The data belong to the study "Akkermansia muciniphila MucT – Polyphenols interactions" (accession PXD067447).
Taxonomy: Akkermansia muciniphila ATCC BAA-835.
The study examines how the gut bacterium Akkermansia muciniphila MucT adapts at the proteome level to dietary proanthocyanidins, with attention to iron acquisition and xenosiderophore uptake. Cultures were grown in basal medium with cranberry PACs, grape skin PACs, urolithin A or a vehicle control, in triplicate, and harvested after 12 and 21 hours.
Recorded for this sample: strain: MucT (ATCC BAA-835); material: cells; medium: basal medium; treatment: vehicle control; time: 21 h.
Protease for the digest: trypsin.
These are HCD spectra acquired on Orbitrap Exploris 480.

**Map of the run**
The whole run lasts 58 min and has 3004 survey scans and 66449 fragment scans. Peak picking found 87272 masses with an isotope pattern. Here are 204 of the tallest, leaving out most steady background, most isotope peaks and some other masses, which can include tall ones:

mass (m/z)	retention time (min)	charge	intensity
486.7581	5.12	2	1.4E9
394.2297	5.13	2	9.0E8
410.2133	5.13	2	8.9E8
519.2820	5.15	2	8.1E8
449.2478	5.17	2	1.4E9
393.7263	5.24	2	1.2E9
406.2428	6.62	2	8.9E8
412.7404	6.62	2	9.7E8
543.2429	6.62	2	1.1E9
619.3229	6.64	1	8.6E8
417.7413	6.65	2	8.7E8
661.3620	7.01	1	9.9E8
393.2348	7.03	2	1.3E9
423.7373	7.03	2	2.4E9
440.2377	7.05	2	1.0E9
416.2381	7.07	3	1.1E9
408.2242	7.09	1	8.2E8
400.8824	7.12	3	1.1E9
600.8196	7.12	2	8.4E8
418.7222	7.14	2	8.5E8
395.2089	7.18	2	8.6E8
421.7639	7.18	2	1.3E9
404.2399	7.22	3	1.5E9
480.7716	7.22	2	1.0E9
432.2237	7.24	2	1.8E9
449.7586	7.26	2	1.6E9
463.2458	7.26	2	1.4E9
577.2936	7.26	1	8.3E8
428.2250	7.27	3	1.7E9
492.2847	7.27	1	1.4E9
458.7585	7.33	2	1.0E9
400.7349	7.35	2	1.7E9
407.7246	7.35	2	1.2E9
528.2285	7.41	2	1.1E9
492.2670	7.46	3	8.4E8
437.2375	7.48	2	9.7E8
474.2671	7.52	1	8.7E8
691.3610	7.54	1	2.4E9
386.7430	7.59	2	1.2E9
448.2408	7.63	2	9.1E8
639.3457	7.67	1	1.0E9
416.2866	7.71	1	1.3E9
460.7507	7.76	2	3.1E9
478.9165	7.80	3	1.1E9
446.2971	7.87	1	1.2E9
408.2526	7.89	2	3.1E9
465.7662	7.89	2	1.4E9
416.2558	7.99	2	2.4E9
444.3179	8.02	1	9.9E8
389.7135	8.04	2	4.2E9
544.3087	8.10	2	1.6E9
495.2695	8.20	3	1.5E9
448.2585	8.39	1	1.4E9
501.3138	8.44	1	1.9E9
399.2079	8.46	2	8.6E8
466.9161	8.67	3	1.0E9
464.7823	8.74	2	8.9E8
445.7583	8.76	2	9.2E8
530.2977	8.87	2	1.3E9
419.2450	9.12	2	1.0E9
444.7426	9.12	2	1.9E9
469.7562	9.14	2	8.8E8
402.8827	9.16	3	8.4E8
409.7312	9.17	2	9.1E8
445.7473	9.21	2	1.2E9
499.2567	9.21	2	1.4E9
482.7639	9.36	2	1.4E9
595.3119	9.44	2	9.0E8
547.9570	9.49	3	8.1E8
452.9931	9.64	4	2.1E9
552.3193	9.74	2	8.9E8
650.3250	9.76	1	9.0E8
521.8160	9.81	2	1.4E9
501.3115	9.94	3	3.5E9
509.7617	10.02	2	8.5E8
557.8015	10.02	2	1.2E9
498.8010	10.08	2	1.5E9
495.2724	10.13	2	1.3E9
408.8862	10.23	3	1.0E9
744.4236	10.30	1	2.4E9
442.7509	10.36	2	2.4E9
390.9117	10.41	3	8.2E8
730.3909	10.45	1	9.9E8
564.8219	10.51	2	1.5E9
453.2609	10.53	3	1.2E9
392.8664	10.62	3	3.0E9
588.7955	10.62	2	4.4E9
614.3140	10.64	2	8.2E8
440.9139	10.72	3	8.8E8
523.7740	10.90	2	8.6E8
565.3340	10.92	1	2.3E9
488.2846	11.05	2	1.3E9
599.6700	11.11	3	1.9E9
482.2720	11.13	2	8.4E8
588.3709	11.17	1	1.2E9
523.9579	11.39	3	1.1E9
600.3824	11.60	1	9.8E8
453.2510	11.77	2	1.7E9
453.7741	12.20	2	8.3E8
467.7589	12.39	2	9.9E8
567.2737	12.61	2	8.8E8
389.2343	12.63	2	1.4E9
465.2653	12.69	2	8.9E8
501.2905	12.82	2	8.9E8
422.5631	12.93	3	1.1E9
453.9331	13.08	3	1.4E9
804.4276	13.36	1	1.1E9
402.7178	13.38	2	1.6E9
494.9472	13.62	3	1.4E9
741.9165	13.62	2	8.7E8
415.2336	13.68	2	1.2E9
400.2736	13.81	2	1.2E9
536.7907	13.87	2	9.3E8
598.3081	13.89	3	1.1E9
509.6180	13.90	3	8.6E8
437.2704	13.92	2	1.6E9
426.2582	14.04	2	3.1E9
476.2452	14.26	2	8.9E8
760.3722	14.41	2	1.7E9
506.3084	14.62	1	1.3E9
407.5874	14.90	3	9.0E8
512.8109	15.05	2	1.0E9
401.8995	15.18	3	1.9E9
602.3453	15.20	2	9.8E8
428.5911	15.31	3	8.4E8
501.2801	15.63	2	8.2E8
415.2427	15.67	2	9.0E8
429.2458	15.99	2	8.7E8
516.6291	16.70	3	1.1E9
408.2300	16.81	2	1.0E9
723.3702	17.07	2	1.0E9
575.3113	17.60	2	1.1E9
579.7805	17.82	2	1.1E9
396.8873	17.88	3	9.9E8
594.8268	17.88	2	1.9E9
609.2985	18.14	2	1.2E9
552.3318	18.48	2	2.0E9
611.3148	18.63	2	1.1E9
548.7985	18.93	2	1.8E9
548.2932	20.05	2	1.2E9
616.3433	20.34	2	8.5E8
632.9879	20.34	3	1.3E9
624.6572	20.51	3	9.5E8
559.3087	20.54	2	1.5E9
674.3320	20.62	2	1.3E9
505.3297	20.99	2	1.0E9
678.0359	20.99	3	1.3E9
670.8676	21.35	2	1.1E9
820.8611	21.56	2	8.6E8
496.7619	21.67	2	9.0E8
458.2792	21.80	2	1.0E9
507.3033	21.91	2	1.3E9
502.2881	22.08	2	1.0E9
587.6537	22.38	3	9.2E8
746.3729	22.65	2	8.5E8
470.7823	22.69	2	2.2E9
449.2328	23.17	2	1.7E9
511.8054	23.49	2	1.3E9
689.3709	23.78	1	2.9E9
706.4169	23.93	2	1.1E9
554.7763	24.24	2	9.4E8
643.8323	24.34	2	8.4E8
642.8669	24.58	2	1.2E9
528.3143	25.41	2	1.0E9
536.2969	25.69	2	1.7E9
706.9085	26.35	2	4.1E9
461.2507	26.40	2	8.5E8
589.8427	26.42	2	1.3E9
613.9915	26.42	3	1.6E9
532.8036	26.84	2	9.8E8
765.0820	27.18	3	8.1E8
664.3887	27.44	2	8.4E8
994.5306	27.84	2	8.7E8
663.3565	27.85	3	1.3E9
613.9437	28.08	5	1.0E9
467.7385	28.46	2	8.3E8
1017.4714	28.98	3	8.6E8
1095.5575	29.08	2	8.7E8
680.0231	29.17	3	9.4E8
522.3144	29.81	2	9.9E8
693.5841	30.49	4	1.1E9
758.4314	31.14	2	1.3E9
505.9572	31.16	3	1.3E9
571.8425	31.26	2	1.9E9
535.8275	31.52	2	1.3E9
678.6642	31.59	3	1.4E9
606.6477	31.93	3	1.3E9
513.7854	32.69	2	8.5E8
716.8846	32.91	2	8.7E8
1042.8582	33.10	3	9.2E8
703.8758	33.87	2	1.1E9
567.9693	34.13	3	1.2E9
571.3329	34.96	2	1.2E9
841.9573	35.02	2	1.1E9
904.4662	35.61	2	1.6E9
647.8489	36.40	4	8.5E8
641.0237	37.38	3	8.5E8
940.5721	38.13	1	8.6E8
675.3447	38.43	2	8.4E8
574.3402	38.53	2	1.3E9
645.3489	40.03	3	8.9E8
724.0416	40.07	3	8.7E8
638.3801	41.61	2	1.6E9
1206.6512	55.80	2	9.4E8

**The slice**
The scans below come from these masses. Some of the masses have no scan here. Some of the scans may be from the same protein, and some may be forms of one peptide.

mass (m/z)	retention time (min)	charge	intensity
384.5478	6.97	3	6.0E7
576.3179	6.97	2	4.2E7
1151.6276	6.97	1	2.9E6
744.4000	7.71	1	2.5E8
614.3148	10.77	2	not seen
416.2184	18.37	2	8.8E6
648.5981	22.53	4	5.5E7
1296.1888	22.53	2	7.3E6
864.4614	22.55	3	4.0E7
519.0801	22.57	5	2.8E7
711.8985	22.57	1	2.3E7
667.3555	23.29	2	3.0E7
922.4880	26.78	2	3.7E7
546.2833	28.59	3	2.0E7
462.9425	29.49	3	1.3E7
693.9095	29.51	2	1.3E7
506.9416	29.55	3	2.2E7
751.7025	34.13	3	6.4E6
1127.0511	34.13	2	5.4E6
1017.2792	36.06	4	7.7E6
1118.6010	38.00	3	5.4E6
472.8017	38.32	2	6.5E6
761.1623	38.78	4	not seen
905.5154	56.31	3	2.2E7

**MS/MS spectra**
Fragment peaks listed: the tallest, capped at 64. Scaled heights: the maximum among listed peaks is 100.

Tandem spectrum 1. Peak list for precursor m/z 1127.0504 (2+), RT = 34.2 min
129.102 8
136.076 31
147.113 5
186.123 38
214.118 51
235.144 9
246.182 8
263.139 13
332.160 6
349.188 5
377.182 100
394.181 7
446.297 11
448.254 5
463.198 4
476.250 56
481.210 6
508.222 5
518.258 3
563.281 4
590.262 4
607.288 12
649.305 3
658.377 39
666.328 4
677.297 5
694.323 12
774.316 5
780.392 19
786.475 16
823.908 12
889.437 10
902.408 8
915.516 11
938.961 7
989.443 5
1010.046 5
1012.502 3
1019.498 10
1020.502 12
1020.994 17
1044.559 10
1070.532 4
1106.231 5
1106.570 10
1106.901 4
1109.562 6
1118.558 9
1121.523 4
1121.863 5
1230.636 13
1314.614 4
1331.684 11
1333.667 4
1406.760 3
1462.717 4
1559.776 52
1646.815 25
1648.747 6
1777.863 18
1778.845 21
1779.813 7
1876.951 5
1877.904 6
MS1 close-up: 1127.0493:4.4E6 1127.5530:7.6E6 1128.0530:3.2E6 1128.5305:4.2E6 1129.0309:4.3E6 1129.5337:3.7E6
Ions assigned:
147.113,y1 +K
246.182,y2 +V
446.297,y4 +SI
658.377,y6 +PD
786.475,y7 +K
915.516,y8 +E
1044.559,y9 +E
1230.636,y10 +W
1331.684,y11 +T
1462.717,y12 +M
1559.776,y13 +P
780.392,y13++
1646.815,y14 +S
823.908,y14++
1777.863,y15 +M
889.437,y15++
938.961,y16++ +V
1020.502,y17++ +Y
214.118,b2 +NV
377.182,b3 +Y
476.250,b4 +V
607.288,b5 +M
694.323,b6 +S
129.102,y1-H2O
590.262,b5-NH3
677.297,b6-NH3
186.123,a2
349.188,a3
448.254,a4
666.328,a6
235.144,int(VY-CO)
263.139,int(VY)
394.181,int(YVM)
481.210,int(YVMS)
774.316,int(PMTWEE)
136.076,immonium Y
Best match: NVYVMSPMTWEEKPDSIVK - very high

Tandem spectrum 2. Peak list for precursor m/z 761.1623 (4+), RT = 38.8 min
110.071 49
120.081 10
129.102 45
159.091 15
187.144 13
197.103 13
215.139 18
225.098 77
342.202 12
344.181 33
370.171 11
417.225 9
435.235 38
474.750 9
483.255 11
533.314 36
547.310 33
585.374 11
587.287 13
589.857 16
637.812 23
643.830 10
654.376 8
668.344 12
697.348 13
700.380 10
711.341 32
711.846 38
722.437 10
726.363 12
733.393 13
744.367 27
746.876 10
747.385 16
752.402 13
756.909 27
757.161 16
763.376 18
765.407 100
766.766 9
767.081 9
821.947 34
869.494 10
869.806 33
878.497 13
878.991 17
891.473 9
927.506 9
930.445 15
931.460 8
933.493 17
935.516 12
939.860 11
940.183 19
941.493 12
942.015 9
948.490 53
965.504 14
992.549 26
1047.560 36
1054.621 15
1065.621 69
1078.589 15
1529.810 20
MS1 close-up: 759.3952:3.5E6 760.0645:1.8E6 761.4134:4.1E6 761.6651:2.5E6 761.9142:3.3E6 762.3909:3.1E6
Ions assigned:
763.376,y6
891.473,y7 +K
948.490,y8 +G
474.750,y8++
1047.560,y9 +V
1529.810,y14
765.407,y14++
821.947,y15++ +I
878.497,y16++ +I
992.549,y18++ +DL
766.766,y20+++ +WK
869.806,y23+++ +PPD
939.860,y25+++ +PL
225.098,b2 +HS
435.235,b4 +PL
744.367,b7 +PPD
930.445,b8 +W
587.287,b10++ +KD
643.830,b11++ +L
700.380,b12++ +I
756.909,b13++ +I
941.493,b17++
931.460,y8-NH3
869.494,y16-H2O++
417.225,b4-H2O
726.363,b7-H2O
197.103,a2
342.202,int(DLI)
370.171,int(PASN)
483.255,int(PASNI)
110.071,immonium H
120.081,immonium F
159.091,immonium W
878.991,y16++ iso1
Best match: HSPLPPDWKDLIIPASNIVGKTDQFPR - very high
Another precursor seems to contribute: TLELPVFHPLLSR/2 at m/z 761.45, with b2 215.139, b3 344.181, y5 585.374, y6 722.437, y9 1065.621

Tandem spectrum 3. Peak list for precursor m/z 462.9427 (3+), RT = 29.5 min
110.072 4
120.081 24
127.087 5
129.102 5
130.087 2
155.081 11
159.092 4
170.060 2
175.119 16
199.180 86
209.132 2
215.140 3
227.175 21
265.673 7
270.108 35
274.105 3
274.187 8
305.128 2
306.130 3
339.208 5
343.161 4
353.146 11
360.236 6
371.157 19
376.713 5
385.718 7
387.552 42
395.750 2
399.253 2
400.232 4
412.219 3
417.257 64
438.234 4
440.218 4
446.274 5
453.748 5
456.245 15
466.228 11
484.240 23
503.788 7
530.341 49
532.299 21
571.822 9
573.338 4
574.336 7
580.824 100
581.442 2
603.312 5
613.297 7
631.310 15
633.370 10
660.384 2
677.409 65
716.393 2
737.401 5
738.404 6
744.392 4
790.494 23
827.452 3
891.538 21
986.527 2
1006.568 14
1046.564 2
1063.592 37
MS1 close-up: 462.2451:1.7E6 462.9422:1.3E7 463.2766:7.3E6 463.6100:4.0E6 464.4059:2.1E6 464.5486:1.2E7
Ions assigned:
175.119,y1 +R
360.236,y3 +GK
417.257,y4 +G
209.132,y4++
530.341,y5 +L
265.673,y5++
677.409,y6 +F
339.208,y6++
790.494,y7 +L
395.750,y7++
891.538,y8 +T
446.274,y8++
1006.568,y9 +D
503.788,y9++
1063.592,y10 +G
532.299,y10++
580.824,y11++ +P
387.552,y11+++
227.175,b2 +II
400.232,y4-NH3
660.384,y6-NH3
1046.564,y10-NH3
571.822,y11-H2O++
199.180,a2
127.087,int(PG-CO)
155.081,int(PG)
215.140,int(TL)
270.108,int(PGD)
274.105,int(GDT)
371.157,int(PGDT)
484.240,int(PGDTL)
631.310,int(PGDTLF)
120.081,immonium F
Best match: IIPGDTLFLGGKR - very high

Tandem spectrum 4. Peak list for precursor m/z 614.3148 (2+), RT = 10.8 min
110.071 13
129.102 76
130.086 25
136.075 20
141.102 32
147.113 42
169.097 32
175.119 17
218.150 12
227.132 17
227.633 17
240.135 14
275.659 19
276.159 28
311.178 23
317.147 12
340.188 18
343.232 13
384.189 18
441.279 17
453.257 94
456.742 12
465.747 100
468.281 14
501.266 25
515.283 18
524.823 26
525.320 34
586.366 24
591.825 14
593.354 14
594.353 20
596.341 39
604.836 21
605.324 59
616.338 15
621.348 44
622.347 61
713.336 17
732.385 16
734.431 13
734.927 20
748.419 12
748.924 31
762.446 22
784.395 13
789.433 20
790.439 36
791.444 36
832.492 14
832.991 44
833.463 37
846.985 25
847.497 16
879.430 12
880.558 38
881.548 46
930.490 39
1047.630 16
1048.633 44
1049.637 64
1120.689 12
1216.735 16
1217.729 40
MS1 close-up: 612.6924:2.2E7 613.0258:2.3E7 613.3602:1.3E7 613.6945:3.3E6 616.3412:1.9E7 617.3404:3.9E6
Ions assigned: nothing assigned
Best match: no confident match

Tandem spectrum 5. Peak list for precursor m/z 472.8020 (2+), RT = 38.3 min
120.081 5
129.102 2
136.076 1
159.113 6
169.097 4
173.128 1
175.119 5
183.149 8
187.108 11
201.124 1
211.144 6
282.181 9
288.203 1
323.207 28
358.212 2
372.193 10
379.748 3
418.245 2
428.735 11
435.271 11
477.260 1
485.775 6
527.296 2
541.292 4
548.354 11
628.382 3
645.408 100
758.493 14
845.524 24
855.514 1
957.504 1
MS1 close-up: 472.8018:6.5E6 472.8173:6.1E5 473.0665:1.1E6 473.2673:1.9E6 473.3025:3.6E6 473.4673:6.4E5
Ions assigned:
175.119,y1 +R
288.203,y2 +I
435.271,y3 +F
548.354,y4 +L
645.408,y5 +P
323.207,y5++
758.493,y6 +L
379.748,y6++
845.524,y7 +S
187.108,b2 +VS
418.245,y3-NH3
628.382,y5-NH3
169.097,b2-H2O
282.181,b3-H2O
159.113,a2
173.128,int(SL-CO)
183.149,int(LP-CO)
201.124,int(SL)
211.144,int(LP)
358.212,int(PLF)
120.081,immonium F
Best match: VSLPLFIR - very high

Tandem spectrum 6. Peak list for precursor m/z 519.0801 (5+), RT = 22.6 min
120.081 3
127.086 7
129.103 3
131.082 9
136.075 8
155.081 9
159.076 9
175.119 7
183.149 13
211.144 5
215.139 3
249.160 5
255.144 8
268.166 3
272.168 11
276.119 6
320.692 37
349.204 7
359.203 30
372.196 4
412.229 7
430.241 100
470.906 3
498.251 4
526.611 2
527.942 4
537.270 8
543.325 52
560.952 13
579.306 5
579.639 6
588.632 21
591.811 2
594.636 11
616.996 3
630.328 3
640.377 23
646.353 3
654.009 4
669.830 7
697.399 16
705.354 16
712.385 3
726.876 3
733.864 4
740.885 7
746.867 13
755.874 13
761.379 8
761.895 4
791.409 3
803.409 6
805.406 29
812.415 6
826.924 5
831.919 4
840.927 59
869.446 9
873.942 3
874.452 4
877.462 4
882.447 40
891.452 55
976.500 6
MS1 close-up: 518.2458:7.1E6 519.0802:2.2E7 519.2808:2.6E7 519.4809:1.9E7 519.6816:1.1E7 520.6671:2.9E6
Ions assigned:
175.119,y1 +R
272.168,y2 +P
359.203,y3 +S
430.241,y4 +A
543.325,y5 +L
640.377,y6 +P
320.692,y6++
697.399,y7 +G
349.204,y7++
159.076,b2 +SA
740.885,b13++
805.406,b14++ +E
537.270,b14+++
840.927,b15++ +A
560.952,b15+++
891.452,b16++ +T
594.636,b16+++
976.500,b18++ +LG
255.144,y2-NH3
412.229,y4-H2O
831.919,b15-H2O++
882.447,b16-H2O++
131.082,a2
127.086,int(GP-CO)
155.081,int(GP)
183.149,int(LP-CO)
211.144,int(LP)
215.139,int(TL)
268.166,int(LGP)
120.081,immonium F
Best match: SALPHNKTQRFEAEATLGPLASPR - very high

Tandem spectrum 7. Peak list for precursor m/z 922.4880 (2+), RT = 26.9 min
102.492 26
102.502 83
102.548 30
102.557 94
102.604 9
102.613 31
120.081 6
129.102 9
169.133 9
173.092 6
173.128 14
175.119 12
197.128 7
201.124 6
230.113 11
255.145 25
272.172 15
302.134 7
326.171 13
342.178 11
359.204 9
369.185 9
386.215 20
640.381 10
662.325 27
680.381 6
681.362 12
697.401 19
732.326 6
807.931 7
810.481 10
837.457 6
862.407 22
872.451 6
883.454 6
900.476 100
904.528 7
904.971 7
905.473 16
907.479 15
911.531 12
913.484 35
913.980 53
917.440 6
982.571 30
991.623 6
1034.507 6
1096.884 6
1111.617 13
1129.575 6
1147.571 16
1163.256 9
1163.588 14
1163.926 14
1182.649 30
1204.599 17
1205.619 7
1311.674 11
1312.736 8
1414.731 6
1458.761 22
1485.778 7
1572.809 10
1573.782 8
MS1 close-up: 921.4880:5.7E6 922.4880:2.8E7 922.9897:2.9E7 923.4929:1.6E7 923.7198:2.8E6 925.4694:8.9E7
Against scan 6, the neutral mass is about 747.40 Da lighter. The peaks in common include scan 6's y1, y2, y3, y6 and y7.
Ions assigned:
175.119,y1 +R
272.172,y2 +P
359.204,y3 +S
640.381,y6 +PLA
697.401,y7 +G
810.481,y8 +L
911.531,y9 +T
982.571,y10 +A
1111.617,y11 +E
1182.649,y12 +A
1311.674,y13 +E
1458.761,y14 +F
807.931,y15++ +R
230.113,b2 +TQ
386.215,b3 +R
662.325,b5 +FE
862.407,b7 +AE
1034.507,b9 +AT
1147.571,b10 +L
1204.599,b11 +G
1414.731,b13 +PL
1485.778,b14 +A
1572.809,b15 +S
255.145,y2-NH3
342.178,y3-NH3
680.381,y7-NH3
369.185,b3-NH3
1129.575,b10-H2O
913.484,precursor-H2O++
913.980,precursor-NH3++
173.092,int(AT)
302.134,int(EAT)
120.081,immonium F
Best match: TQRFEAEATLGPLASPR - very high

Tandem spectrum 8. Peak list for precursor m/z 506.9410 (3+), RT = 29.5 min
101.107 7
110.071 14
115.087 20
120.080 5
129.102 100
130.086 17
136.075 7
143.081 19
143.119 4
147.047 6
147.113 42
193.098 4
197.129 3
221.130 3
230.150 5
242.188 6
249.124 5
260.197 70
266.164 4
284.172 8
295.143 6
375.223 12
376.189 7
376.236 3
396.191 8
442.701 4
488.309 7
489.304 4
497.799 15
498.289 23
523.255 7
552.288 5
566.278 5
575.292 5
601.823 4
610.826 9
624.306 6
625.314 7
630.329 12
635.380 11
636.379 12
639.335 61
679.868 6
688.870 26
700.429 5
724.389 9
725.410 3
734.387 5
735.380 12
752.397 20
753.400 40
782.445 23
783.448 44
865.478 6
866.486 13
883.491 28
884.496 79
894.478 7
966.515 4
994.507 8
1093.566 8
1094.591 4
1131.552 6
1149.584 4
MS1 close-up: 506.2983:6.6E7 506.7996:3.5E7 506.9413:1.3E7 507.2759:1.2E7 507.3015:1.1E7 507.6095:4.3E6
Ions assigned:
147.113,y1 +K
284.172,y2 +H
700.429,y5 +RFL
610.826,y9++
639.335,y10++ +G
688.870,y11++ +V
724.389,y12++ +A
143.081,b2 +AA
129.102,y1-H2O
130.086,y1-NH3
266.164,y2-H2O
601.823,y9-H2O++
630.329,y10-H2O++
679.868,y11-H2O++
115.087,a2
101.107,immonium K
110.071,immonium H
120.080,immonium F
136.075,immonium Y
Best match: AAVGYELDRFLHK - very high
Another precursor seems to contribute: KTFFLDLK/2 at m/z 506.30, with b2 230.150, y2 260.197, y3 375.223, y4 488.309, y5 635.380, b6 752.397, y6 782.445, b7 865.478, y7 883.491

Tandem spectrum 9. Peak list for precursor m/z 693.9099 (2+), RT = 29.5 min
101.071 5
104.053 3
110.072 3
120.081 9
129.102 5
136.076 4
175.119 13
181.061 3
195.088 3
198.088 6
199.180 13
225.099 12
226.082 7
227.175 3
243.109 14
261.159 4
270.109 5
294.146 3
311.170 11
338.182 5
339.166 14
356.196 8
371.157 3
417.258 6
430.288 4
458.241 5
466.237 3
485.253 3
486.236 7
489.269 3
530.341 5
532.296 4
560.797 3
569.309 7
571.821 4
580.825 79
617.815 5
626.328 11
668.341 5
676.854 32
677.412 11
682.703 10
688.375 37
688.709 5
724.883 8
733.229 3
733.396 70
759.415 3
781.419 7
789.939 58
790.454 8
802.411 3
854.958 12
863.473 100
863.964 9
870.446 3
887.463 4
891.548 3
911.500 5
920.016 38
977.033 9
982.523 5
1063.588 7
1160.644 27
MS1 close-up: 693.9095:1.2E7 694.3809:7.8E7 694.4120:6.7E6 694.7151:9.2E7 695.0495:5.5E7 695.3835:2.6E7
The same neutral mass as scan 3, in a different charge state and at about the same time. Shared peaks include scan 3's y1, y4, y5, y6, y8, y10, y10++ and y11++.
Ions assigned:
175.119,y1 +R
417.258,y4 +GGK
530.341,y5 +L
677.412,y6 +F
891.548,y8 +TL
1063.588,y10 +GD
532.296,y10++
1160.644,y11 +P
580.825,y11++
227.175,b2 +II
571.821,y11-H2O++
199.180,a2
270.109,int(PGD)
371.157,int(PGDT)
120.081,immonium F
Best match: IIPGDTLFLGGKR - very high

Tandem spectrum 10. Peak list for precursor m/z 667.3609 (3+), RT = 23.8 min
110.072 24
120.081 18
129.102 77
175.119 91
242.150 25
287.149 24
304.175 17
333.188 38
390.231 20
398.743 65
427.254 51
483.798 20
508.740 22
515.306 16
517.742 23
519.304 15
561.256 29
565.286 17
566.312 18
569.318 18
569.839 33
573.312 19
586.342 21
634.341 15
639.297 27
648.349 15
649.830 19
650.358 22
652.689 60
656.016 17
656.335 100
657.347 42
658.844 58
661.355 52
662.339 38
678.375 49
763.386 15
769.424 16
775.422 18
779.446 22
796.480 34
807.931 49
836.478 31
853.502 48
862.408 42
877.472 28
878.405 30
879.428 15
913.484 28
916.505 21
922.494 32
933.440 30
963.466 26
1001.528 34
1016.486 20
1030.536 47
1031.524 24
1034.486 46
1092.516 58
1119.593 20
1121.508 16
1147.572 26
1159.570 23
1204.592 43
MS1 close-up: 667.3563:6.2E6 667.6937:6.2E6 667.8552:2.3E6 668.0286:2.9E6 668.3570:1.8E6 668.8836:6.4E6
Relative to scan 7, this peptide measures about 156.10 Da heavier. The peaks in common include that scan's b7, b9, b10, b11 and y1. Shifted by that mass: that scan's y3 to 515.306 (y4 here), y6 to 796.480 (y7 here), y7 to 853.502 (y8 here).
Ions assigned:
175.119,y1 +R
515.306,y4 +SPR
586.342,y5 +A
796.480,y7 +PL
398.743,y7++
853.502,y8 +G
427.254,y8++
483.798,y9++ +L
569.839,y11++ +AT
807.931,y15++
862.408,b7
933.440,b8 +A
1034.486,b9 +T
517.742,b9++
1147.572,b10 +L
1204.592,b11 +G
913.484,b17++
569.318,y5-NH3
779.446,y7-NH3
390.231,y7-NH3++
836.478,y8-NH3
877.472,y16-NH3++
1016.486,b9-H2O
508.740,b9-H2O++
565.286,b10-H2O++
661.355,precursor-H2O+++
120.081,immonium F
Best match: TQRFEAEATLGPLASPRR - very high
Another precursor seems to contribute: FRNFLPPESAR/2 at m/z 667.36, with b2 304.175, y3 333.188, y6 656.335, b5 678.375, y7 769.424, b6 775.422, y9 1030.536

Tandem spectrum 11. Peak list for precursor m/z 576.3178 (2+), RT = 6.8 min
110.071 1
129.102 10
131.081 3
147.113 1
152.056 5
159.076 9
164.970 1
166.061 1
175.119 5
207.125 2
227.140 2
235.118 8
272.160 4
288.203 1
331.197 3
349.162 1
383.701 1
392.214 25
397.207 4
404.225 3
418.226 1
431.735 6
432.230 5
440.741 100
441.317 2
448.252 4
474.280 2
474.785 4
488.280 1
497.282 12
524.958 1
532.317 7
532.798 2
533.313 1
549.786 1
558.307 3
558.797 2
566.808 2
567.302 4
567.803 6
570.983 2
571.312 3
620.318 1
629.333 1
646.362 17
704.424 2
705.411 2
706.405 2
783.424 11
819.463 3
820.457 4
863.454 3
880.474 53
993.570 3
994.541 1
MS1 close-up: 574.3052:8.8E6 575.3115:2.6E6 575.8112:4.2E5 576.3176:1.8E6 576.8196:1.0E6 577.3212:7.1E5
Ions assigned:
175.119,y1 +R
404.225,y3 +TQ
532.317,y4 +K
646.362,y5 +N
783.424,y6 +H
392.214,y6++
880.474,y7 +P
440.741,y7++
497.282,y8++ +L
532.798,y9++ +A
159.076,b2 +SA
272.160,b3 +L
620.318,b6 +PHN
629.333,y5-NH3
383.701,y6-NH3++
863.454,y7-NH3
431.735,y7-H2O++
432.230,y7-NH3++
488.280,y8-H2O++
131.081,a2
567.803,precursor-NH3++
207.125,int(PH-CO)
235.118,int(PH)
349.162,int(PHN)
110.071,immonium H
Best match: SALPHNKTQR - very high

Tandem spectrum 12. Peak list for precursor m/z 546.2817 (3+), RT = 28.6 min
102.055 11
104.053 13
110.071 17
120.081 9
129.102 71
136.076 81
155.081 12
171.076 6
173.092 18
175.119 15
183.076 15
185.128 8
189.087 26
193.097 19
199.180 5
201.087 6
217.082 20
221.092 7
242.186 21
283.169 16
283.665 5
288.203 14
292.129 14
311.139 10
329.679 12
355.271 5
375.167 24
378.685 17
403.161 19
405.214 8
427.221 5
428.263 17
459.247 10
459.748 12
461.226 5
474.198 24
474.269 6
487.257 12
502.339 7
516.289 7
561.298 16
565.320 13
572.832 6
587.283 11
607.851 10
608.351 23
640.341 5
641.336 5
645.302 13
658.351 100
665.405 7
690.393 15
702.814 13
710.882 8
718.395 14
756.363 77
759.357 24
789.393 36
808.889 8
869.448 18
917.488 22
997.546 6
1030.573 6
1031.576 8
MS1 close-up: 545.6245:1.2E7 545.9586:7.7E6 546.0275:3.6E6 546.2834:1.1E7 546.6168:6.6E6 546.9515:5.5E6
Ions assigned:
175.119,y1 +R
756.363,y7
378.685,y7++
869.448,y8 +L
997.546,y9 +K
710.882,y12++ +YFL
217.082,b2 +SE
189.087,a2
355.271,int(LKL)
502.339,int(FLKL)
102.055,immonium E
120.081,immonium F
136.076,immonium Y
Best match: SEYFLKLPGDSQPR - high
Another precursor seems to contribute: EAGYALIKMPSGEIR/3 at m/z 545.62, with b2 201.087, y2 288.203, y4 474.269, y5 561.298, y6 658.351, y7 789.393, y8 917.488, y9 1030.573

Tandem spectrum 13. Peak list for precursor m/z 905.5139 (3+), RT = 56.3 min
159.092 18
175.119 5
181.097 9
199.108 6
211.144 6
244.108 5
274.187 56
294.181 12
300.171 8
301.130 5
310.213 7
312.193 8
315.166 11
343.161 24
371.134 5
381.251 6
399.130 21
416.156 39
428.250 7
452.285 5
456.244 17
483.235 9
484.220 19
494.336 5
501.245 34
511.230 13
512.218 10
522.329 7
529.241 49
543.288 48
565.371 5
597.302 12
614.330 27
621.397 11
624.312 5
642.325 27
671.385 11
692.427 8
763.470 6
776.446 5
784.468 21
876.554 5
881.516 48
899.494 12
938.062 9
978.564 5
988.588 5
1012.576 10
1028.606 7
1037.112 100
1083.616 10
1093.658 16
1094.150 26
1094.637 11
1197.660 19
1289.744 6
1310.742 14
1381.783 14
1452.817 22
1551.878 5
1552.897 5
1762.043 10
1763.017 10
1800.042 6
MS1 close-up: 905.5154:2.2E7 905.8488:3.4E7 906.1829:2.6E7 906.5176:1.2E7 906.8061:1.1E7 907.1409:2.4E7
Ions assigned:
175.119,y1 +R
274.187,y2 +V
543.288,y5 +PGD
671.385,y6 +K
784.468,y7 +L
899.494,y8 +D
1012.576,y9 +L
1083.616,y10 +A
1197.660,y11 +N
1310.742,y12 +L
1381.783,y13 +A
1452.817,y14 +A
1551.878,y15 +V
776.446,y15++
881.516,y17++ +PL
938.062,y18++ +L
988.588,y19++ +T
1037.112,y20++ +P
1093.658,y21++ +I
244.108,b2 +WG
301.130,b3 +G
416.156,b4 +D
529.241,b5 +I
642.325,b6 +I
511.230,b5-H2O
624.312,b6-H2O
501.245,a5
614.330,a6
181.097,int(PT-H2O)
199.108,int(PT)
211.144,int(IP)
294.181,int(IPT-H2O)
310.213,int(PLV)
312.193,int(IPT)
343.161,int(GGDI)
381.251,int(PLVA)
452.285,int(PLVAA)
522.329,int(PTLPL)
565.371,int(PLVAAL)
621.397,int(PTLPLV)
159.092,immonium W
Best match: WGGDIIPTLPLVAALNALDLKPGDVR - very high

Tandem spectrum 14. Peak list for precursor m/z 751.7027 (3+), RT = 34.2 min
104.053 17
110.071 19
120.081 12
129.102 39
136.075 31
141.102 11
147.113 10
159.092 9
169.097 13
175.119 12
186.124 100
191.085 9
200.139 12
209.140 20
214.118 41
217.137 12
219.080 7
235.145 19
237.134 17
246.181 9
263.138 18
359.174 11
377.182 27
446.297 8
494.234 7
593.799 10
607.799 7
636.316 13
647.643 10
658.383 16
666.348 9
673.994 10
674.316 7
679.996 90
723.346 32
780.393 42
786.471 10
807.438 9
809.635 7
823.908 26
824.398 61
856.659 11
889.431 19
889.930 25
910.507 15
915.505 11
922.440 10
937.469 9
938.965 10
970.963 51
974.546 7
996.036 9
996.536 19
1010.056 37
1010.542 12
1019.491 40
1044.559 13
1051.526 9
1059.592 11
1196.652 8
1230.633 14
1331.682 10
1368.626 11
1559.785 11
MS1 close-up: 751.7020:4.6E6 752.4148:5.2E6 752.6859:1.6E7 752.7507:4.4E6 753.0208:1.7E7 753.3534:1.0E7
The same neutral mass as scan 1, in a different charge state and at about the same time. The peaks in common include scan 1's y9, y10, y11, y13, y13++, y14++, y15++ and y16++.
Ions assigned:
147.113,y1 +K
246.181,y2 +V
446.297,y4 +SI
658.383,y6 +PD
786.471,y7 +K
915.505,y8 +E
1044.559,y9 +E
1230.633,y10 +W
1331.682,y11 +T
666.348,y11++
1559.785,y13 +PM
780.393,y13++
823.908,y14++ +S
889.431,y15++ +M
938.965,y16++ +V
214.118,b2 +NV
377.182,b3 +Y
129.102,y1-H2O
723.346,y12-NH3++
359.174,b3-H2O
186.124,a2
104.053,immonium M
136.075,immonium Y
159.092,immonium W
889.930,y15++ iso1
Best match: NVYVMSPMTWEEKPDSIVK - very high

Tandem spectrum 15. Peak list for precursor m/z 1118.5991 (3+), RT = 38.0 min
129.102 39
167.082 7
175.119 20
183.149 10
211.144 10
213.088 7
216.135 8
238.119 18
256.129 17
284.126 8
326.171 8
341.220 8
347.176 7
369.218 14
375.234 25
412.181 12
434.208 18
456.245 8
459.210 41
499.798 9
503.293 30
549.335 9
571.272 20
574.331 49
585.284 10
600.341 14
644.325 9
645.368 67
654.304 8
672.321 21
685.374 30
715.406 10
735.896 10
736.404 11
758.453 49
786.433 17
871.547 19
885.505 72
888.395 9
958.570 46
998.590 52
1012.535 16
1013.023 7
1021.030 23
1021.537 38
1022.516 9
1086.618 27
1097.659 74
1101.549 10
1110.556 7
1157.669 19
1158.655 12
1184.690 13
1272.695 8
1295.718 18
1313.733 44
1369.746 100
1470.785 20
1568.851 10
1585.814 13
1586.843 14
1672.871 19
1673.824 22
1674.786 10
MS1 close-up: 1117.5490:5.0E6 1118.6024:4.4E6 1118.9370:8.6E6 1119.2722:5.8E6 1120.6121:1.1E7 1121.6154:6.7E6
Ions assigned:
175.119,y1 +R
375.234,y3 +TV
503.293,y4 +Q
574.331,y5 +A
645.368,y6 +A
758.453,y7 +L
871.547,y8 +L
958.570,y9 +S
1086.618,y10 +Q
1157.669,y11 +A
1272.695,y12 +D
1369.746,y13 +P
685.374,y13++
1470.785,y14 +T
735.896,y14++
1585.814,y15 +D
1672.871,y16 +S
1021.030,y20++
715.406,b7
786.433,b8 +A
885.505,b9 +V
998.590,b10 +L
499.798,b10++
1097.659,b11 +V
549.335,b11++
1184.690,b12 +S
1313.733,b13 +E
1568.851,b16 +PSA
1012.535,y20-NH3++
1295.718,b13-H2O
213.088,int(PD)
238.119,int(PSA-H2O)
256.129,int(PSA)
284.126,int(PDA)
412.181,int(PDAQ)
456.245,int(PSALS)
571.272,int(PSALSD)
736.404,y14++ iso1
1021.537,y20++ iso1
Best match: KLLSSADAVLVSEPSALSDTPDAQSLLAAQTVR - very high

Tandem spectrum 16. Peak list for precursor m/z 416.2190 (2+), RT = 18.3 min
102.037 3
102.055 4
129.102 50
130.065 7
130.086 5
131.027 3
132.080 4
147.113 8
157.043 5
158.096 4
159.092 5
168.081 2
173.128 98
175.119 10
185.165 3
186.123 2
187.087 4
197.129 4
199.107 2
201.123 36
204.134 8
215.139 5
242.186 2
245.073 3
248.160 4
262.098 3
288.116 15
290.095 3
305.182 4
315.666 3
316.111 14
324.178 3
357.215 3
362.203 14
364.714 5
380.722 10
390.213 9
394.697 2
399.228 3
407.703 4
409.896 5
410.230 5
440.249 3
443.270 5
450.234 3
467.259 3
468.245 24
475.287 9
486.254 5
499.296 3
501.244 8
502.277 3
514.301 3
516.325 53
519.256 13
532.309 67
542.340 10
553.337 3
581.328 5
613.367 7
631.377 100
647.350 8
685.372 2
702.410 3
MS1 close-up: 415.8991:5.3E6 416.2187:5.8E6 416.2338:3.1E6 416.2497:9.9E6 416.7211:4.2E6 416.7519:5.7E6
Ions assigned: nothing assigned
Best match: unassigned
Part of the spectrum fits: SLVGLGGTK/2 at m/z 416.25, with y1 147.113, b2 201.123, y2 248.160, y3 305.182, b4 357.215, y4 362.203, y5 475.287, y6 532.309, y7 631.377

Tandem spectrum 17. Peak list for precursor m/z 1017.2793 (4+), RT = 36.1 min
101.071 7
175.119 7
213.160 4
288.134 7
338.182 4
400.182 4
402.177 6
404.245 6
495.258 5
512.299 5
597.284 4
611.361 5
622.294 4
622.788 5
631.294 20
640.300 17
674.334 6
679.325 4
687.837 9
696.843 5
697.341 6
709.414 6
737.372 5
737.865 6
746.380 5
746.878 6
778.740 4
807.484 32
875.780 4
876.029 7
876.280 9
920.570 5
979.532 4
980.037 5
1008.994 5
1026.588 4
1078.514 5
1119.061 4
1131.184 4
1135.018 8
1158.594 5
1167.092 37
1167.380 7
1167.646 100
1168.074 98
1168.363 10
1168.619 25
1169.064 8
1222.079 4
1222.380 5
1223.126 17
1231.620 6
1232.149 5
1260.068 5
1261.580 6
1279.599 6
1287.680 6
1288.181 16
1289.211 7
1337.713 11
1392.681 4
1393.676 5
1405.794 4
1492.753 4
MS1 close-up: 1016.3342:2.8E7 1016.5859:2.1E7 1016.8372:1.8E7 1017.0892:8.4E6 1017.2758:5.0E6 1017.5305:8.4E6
Ions assigned:
175.119,y1 +R
512.299,y4 +SLH
611.361,y5 +V
807.484,y7 +PV
404.245,y7++
920.570,y8 +L
1405.794,y13
979.532,y17++
1167.092,y20++ +PYD
1287.680,y22++ +LQ
338.182,b3 +TVH
1078.514,b10
1279.599,b12 +NS
640.300,b12++
1392.681,b13 +I
696.843,b13++
746.380,b14++ +V
1158.594,y20-NH3++
1261.580,b12-H2O
631.294,b12-H2O++
687.837,b13-H2O++
737.372,b14-H2O++
737.865,b14-NH3++
101.071,immonium Q
697.341,b13++ iso1
746.878,b14++ iso1
980.037,y17++ iso1
1288.181,y22++ iso1
1393.676,b13 iso1
Best match: TVHPEGLNTENSIVLQPYDYFNKGQTAQLPVVSLHR as its M+1 isotope - moderate; TVHPEGLNTENSIVLQ[+0.9840]PYDYFNKGQTAQLPVVSLHR - very low

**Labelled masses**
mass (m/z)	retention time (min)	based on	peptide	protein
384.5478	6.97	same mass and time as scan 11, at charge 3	SALPHNKTQR	Lipoprotein (A0AAP8TAI8)
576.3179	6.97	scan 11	SALPHNKTQR	Lipoprotein (A0AAP8TAI8)
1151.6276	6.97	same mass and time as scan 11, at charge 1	SALPHNKTQR	Lipoprotein (A0AAP8TAI8)
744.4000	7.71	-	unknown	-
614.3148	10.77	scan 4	unknown	-
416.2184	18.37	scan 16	unknown	-
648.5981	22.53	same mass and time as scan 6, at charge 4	SALPHNKTQRFEAEATLGPLASPR	Lipoprotein (A0AAP8TAI8)
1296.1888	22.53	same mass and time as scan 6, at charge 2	SALPHNKTQRFEAEATLGPLASPR	Lipoprotein (A0AAP8TAI8)
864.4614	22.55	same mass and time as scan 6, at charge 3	SALPHNKTQRFEAEATLGPLASPR	Lipoprotein (A0AAP8TAI8)
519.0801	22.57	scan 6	SALPHNKTQRFEAEATLGPLASPR	Lipoprotein (A0AAP8TAI8)
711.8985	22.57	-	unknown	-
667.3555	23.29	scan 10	TQRFEAEATLGPLASPRR	Lipoprotein (A0AAP8TAI8)
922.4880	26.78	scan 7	TQRFEAEATLGPLASPR	Lipoprotein (A0AAP8TAI8)
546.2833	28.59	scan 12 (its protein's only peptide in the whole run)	SEYFLKLPGDSQPR	GYF domain-containing protein (B2UME6) (rests on one peptide)
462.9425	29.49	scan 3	IIPGDTLFLGGKR	CHASE2 domain-containing protein (B2UM72)
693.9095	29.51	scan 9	IIPGDTLFLGGKR	CHASE2 domain-containing protein (B2UM72)
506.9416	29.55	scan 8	AAVGYELDRFLHK	CHASE2 domain-containing protein (B2UM72)
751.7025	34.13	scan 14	NVYVMSPMTWEEKPDSIVK	CHASE2 domain-containing protein (B2UM72)
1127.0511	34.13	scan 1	NVYVMSPMTWEEKPDSIVK	CHASE2 domain-containing protein (B2UM72)
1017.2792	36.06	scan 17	TVHPEGLNTENSIVLQPYDYFNKGQTAQLPVVSLHR as its M+1 isotope (uncertain)	CHASE2 domain-containing protein (B2UM72)
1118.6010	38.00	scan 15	KLLSSADAVLVSEPSALSDTPDAQSLLAAQTVR	CHASE2 domain-containing protein (B2UM72)
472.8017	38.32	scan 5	VSLPLFIR	CHASE2 domain-containing protein (B2UM72)
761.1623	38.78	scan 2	HSPLPPDWKDLIIPASNIVGKTDQFPR	CHASE2 domain-containing protein (B2UM72)
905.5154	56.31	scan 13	WGGDIIPTLPLVAALNALDLKPGDVR	CHASE2 domain-containing protein (B2UM72)

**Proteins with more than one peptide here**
- Scans 1, 2, 3, 5, 8, 9, 13, 14, 15 and 17: 8 peptides of CHASE2 domain-containing protein (Amuc_1698, B2UM72). These scans cover residues 50-85, 116-147, 159-185, 221-267 and 311-343 of its 489 residues.
- Scans 6, 7, 10 and 11: 4 peptides of Lipoprotein (CXU09_03270, A0AAP8TAI8). These scans cover residues 52-76 of its 76 residues.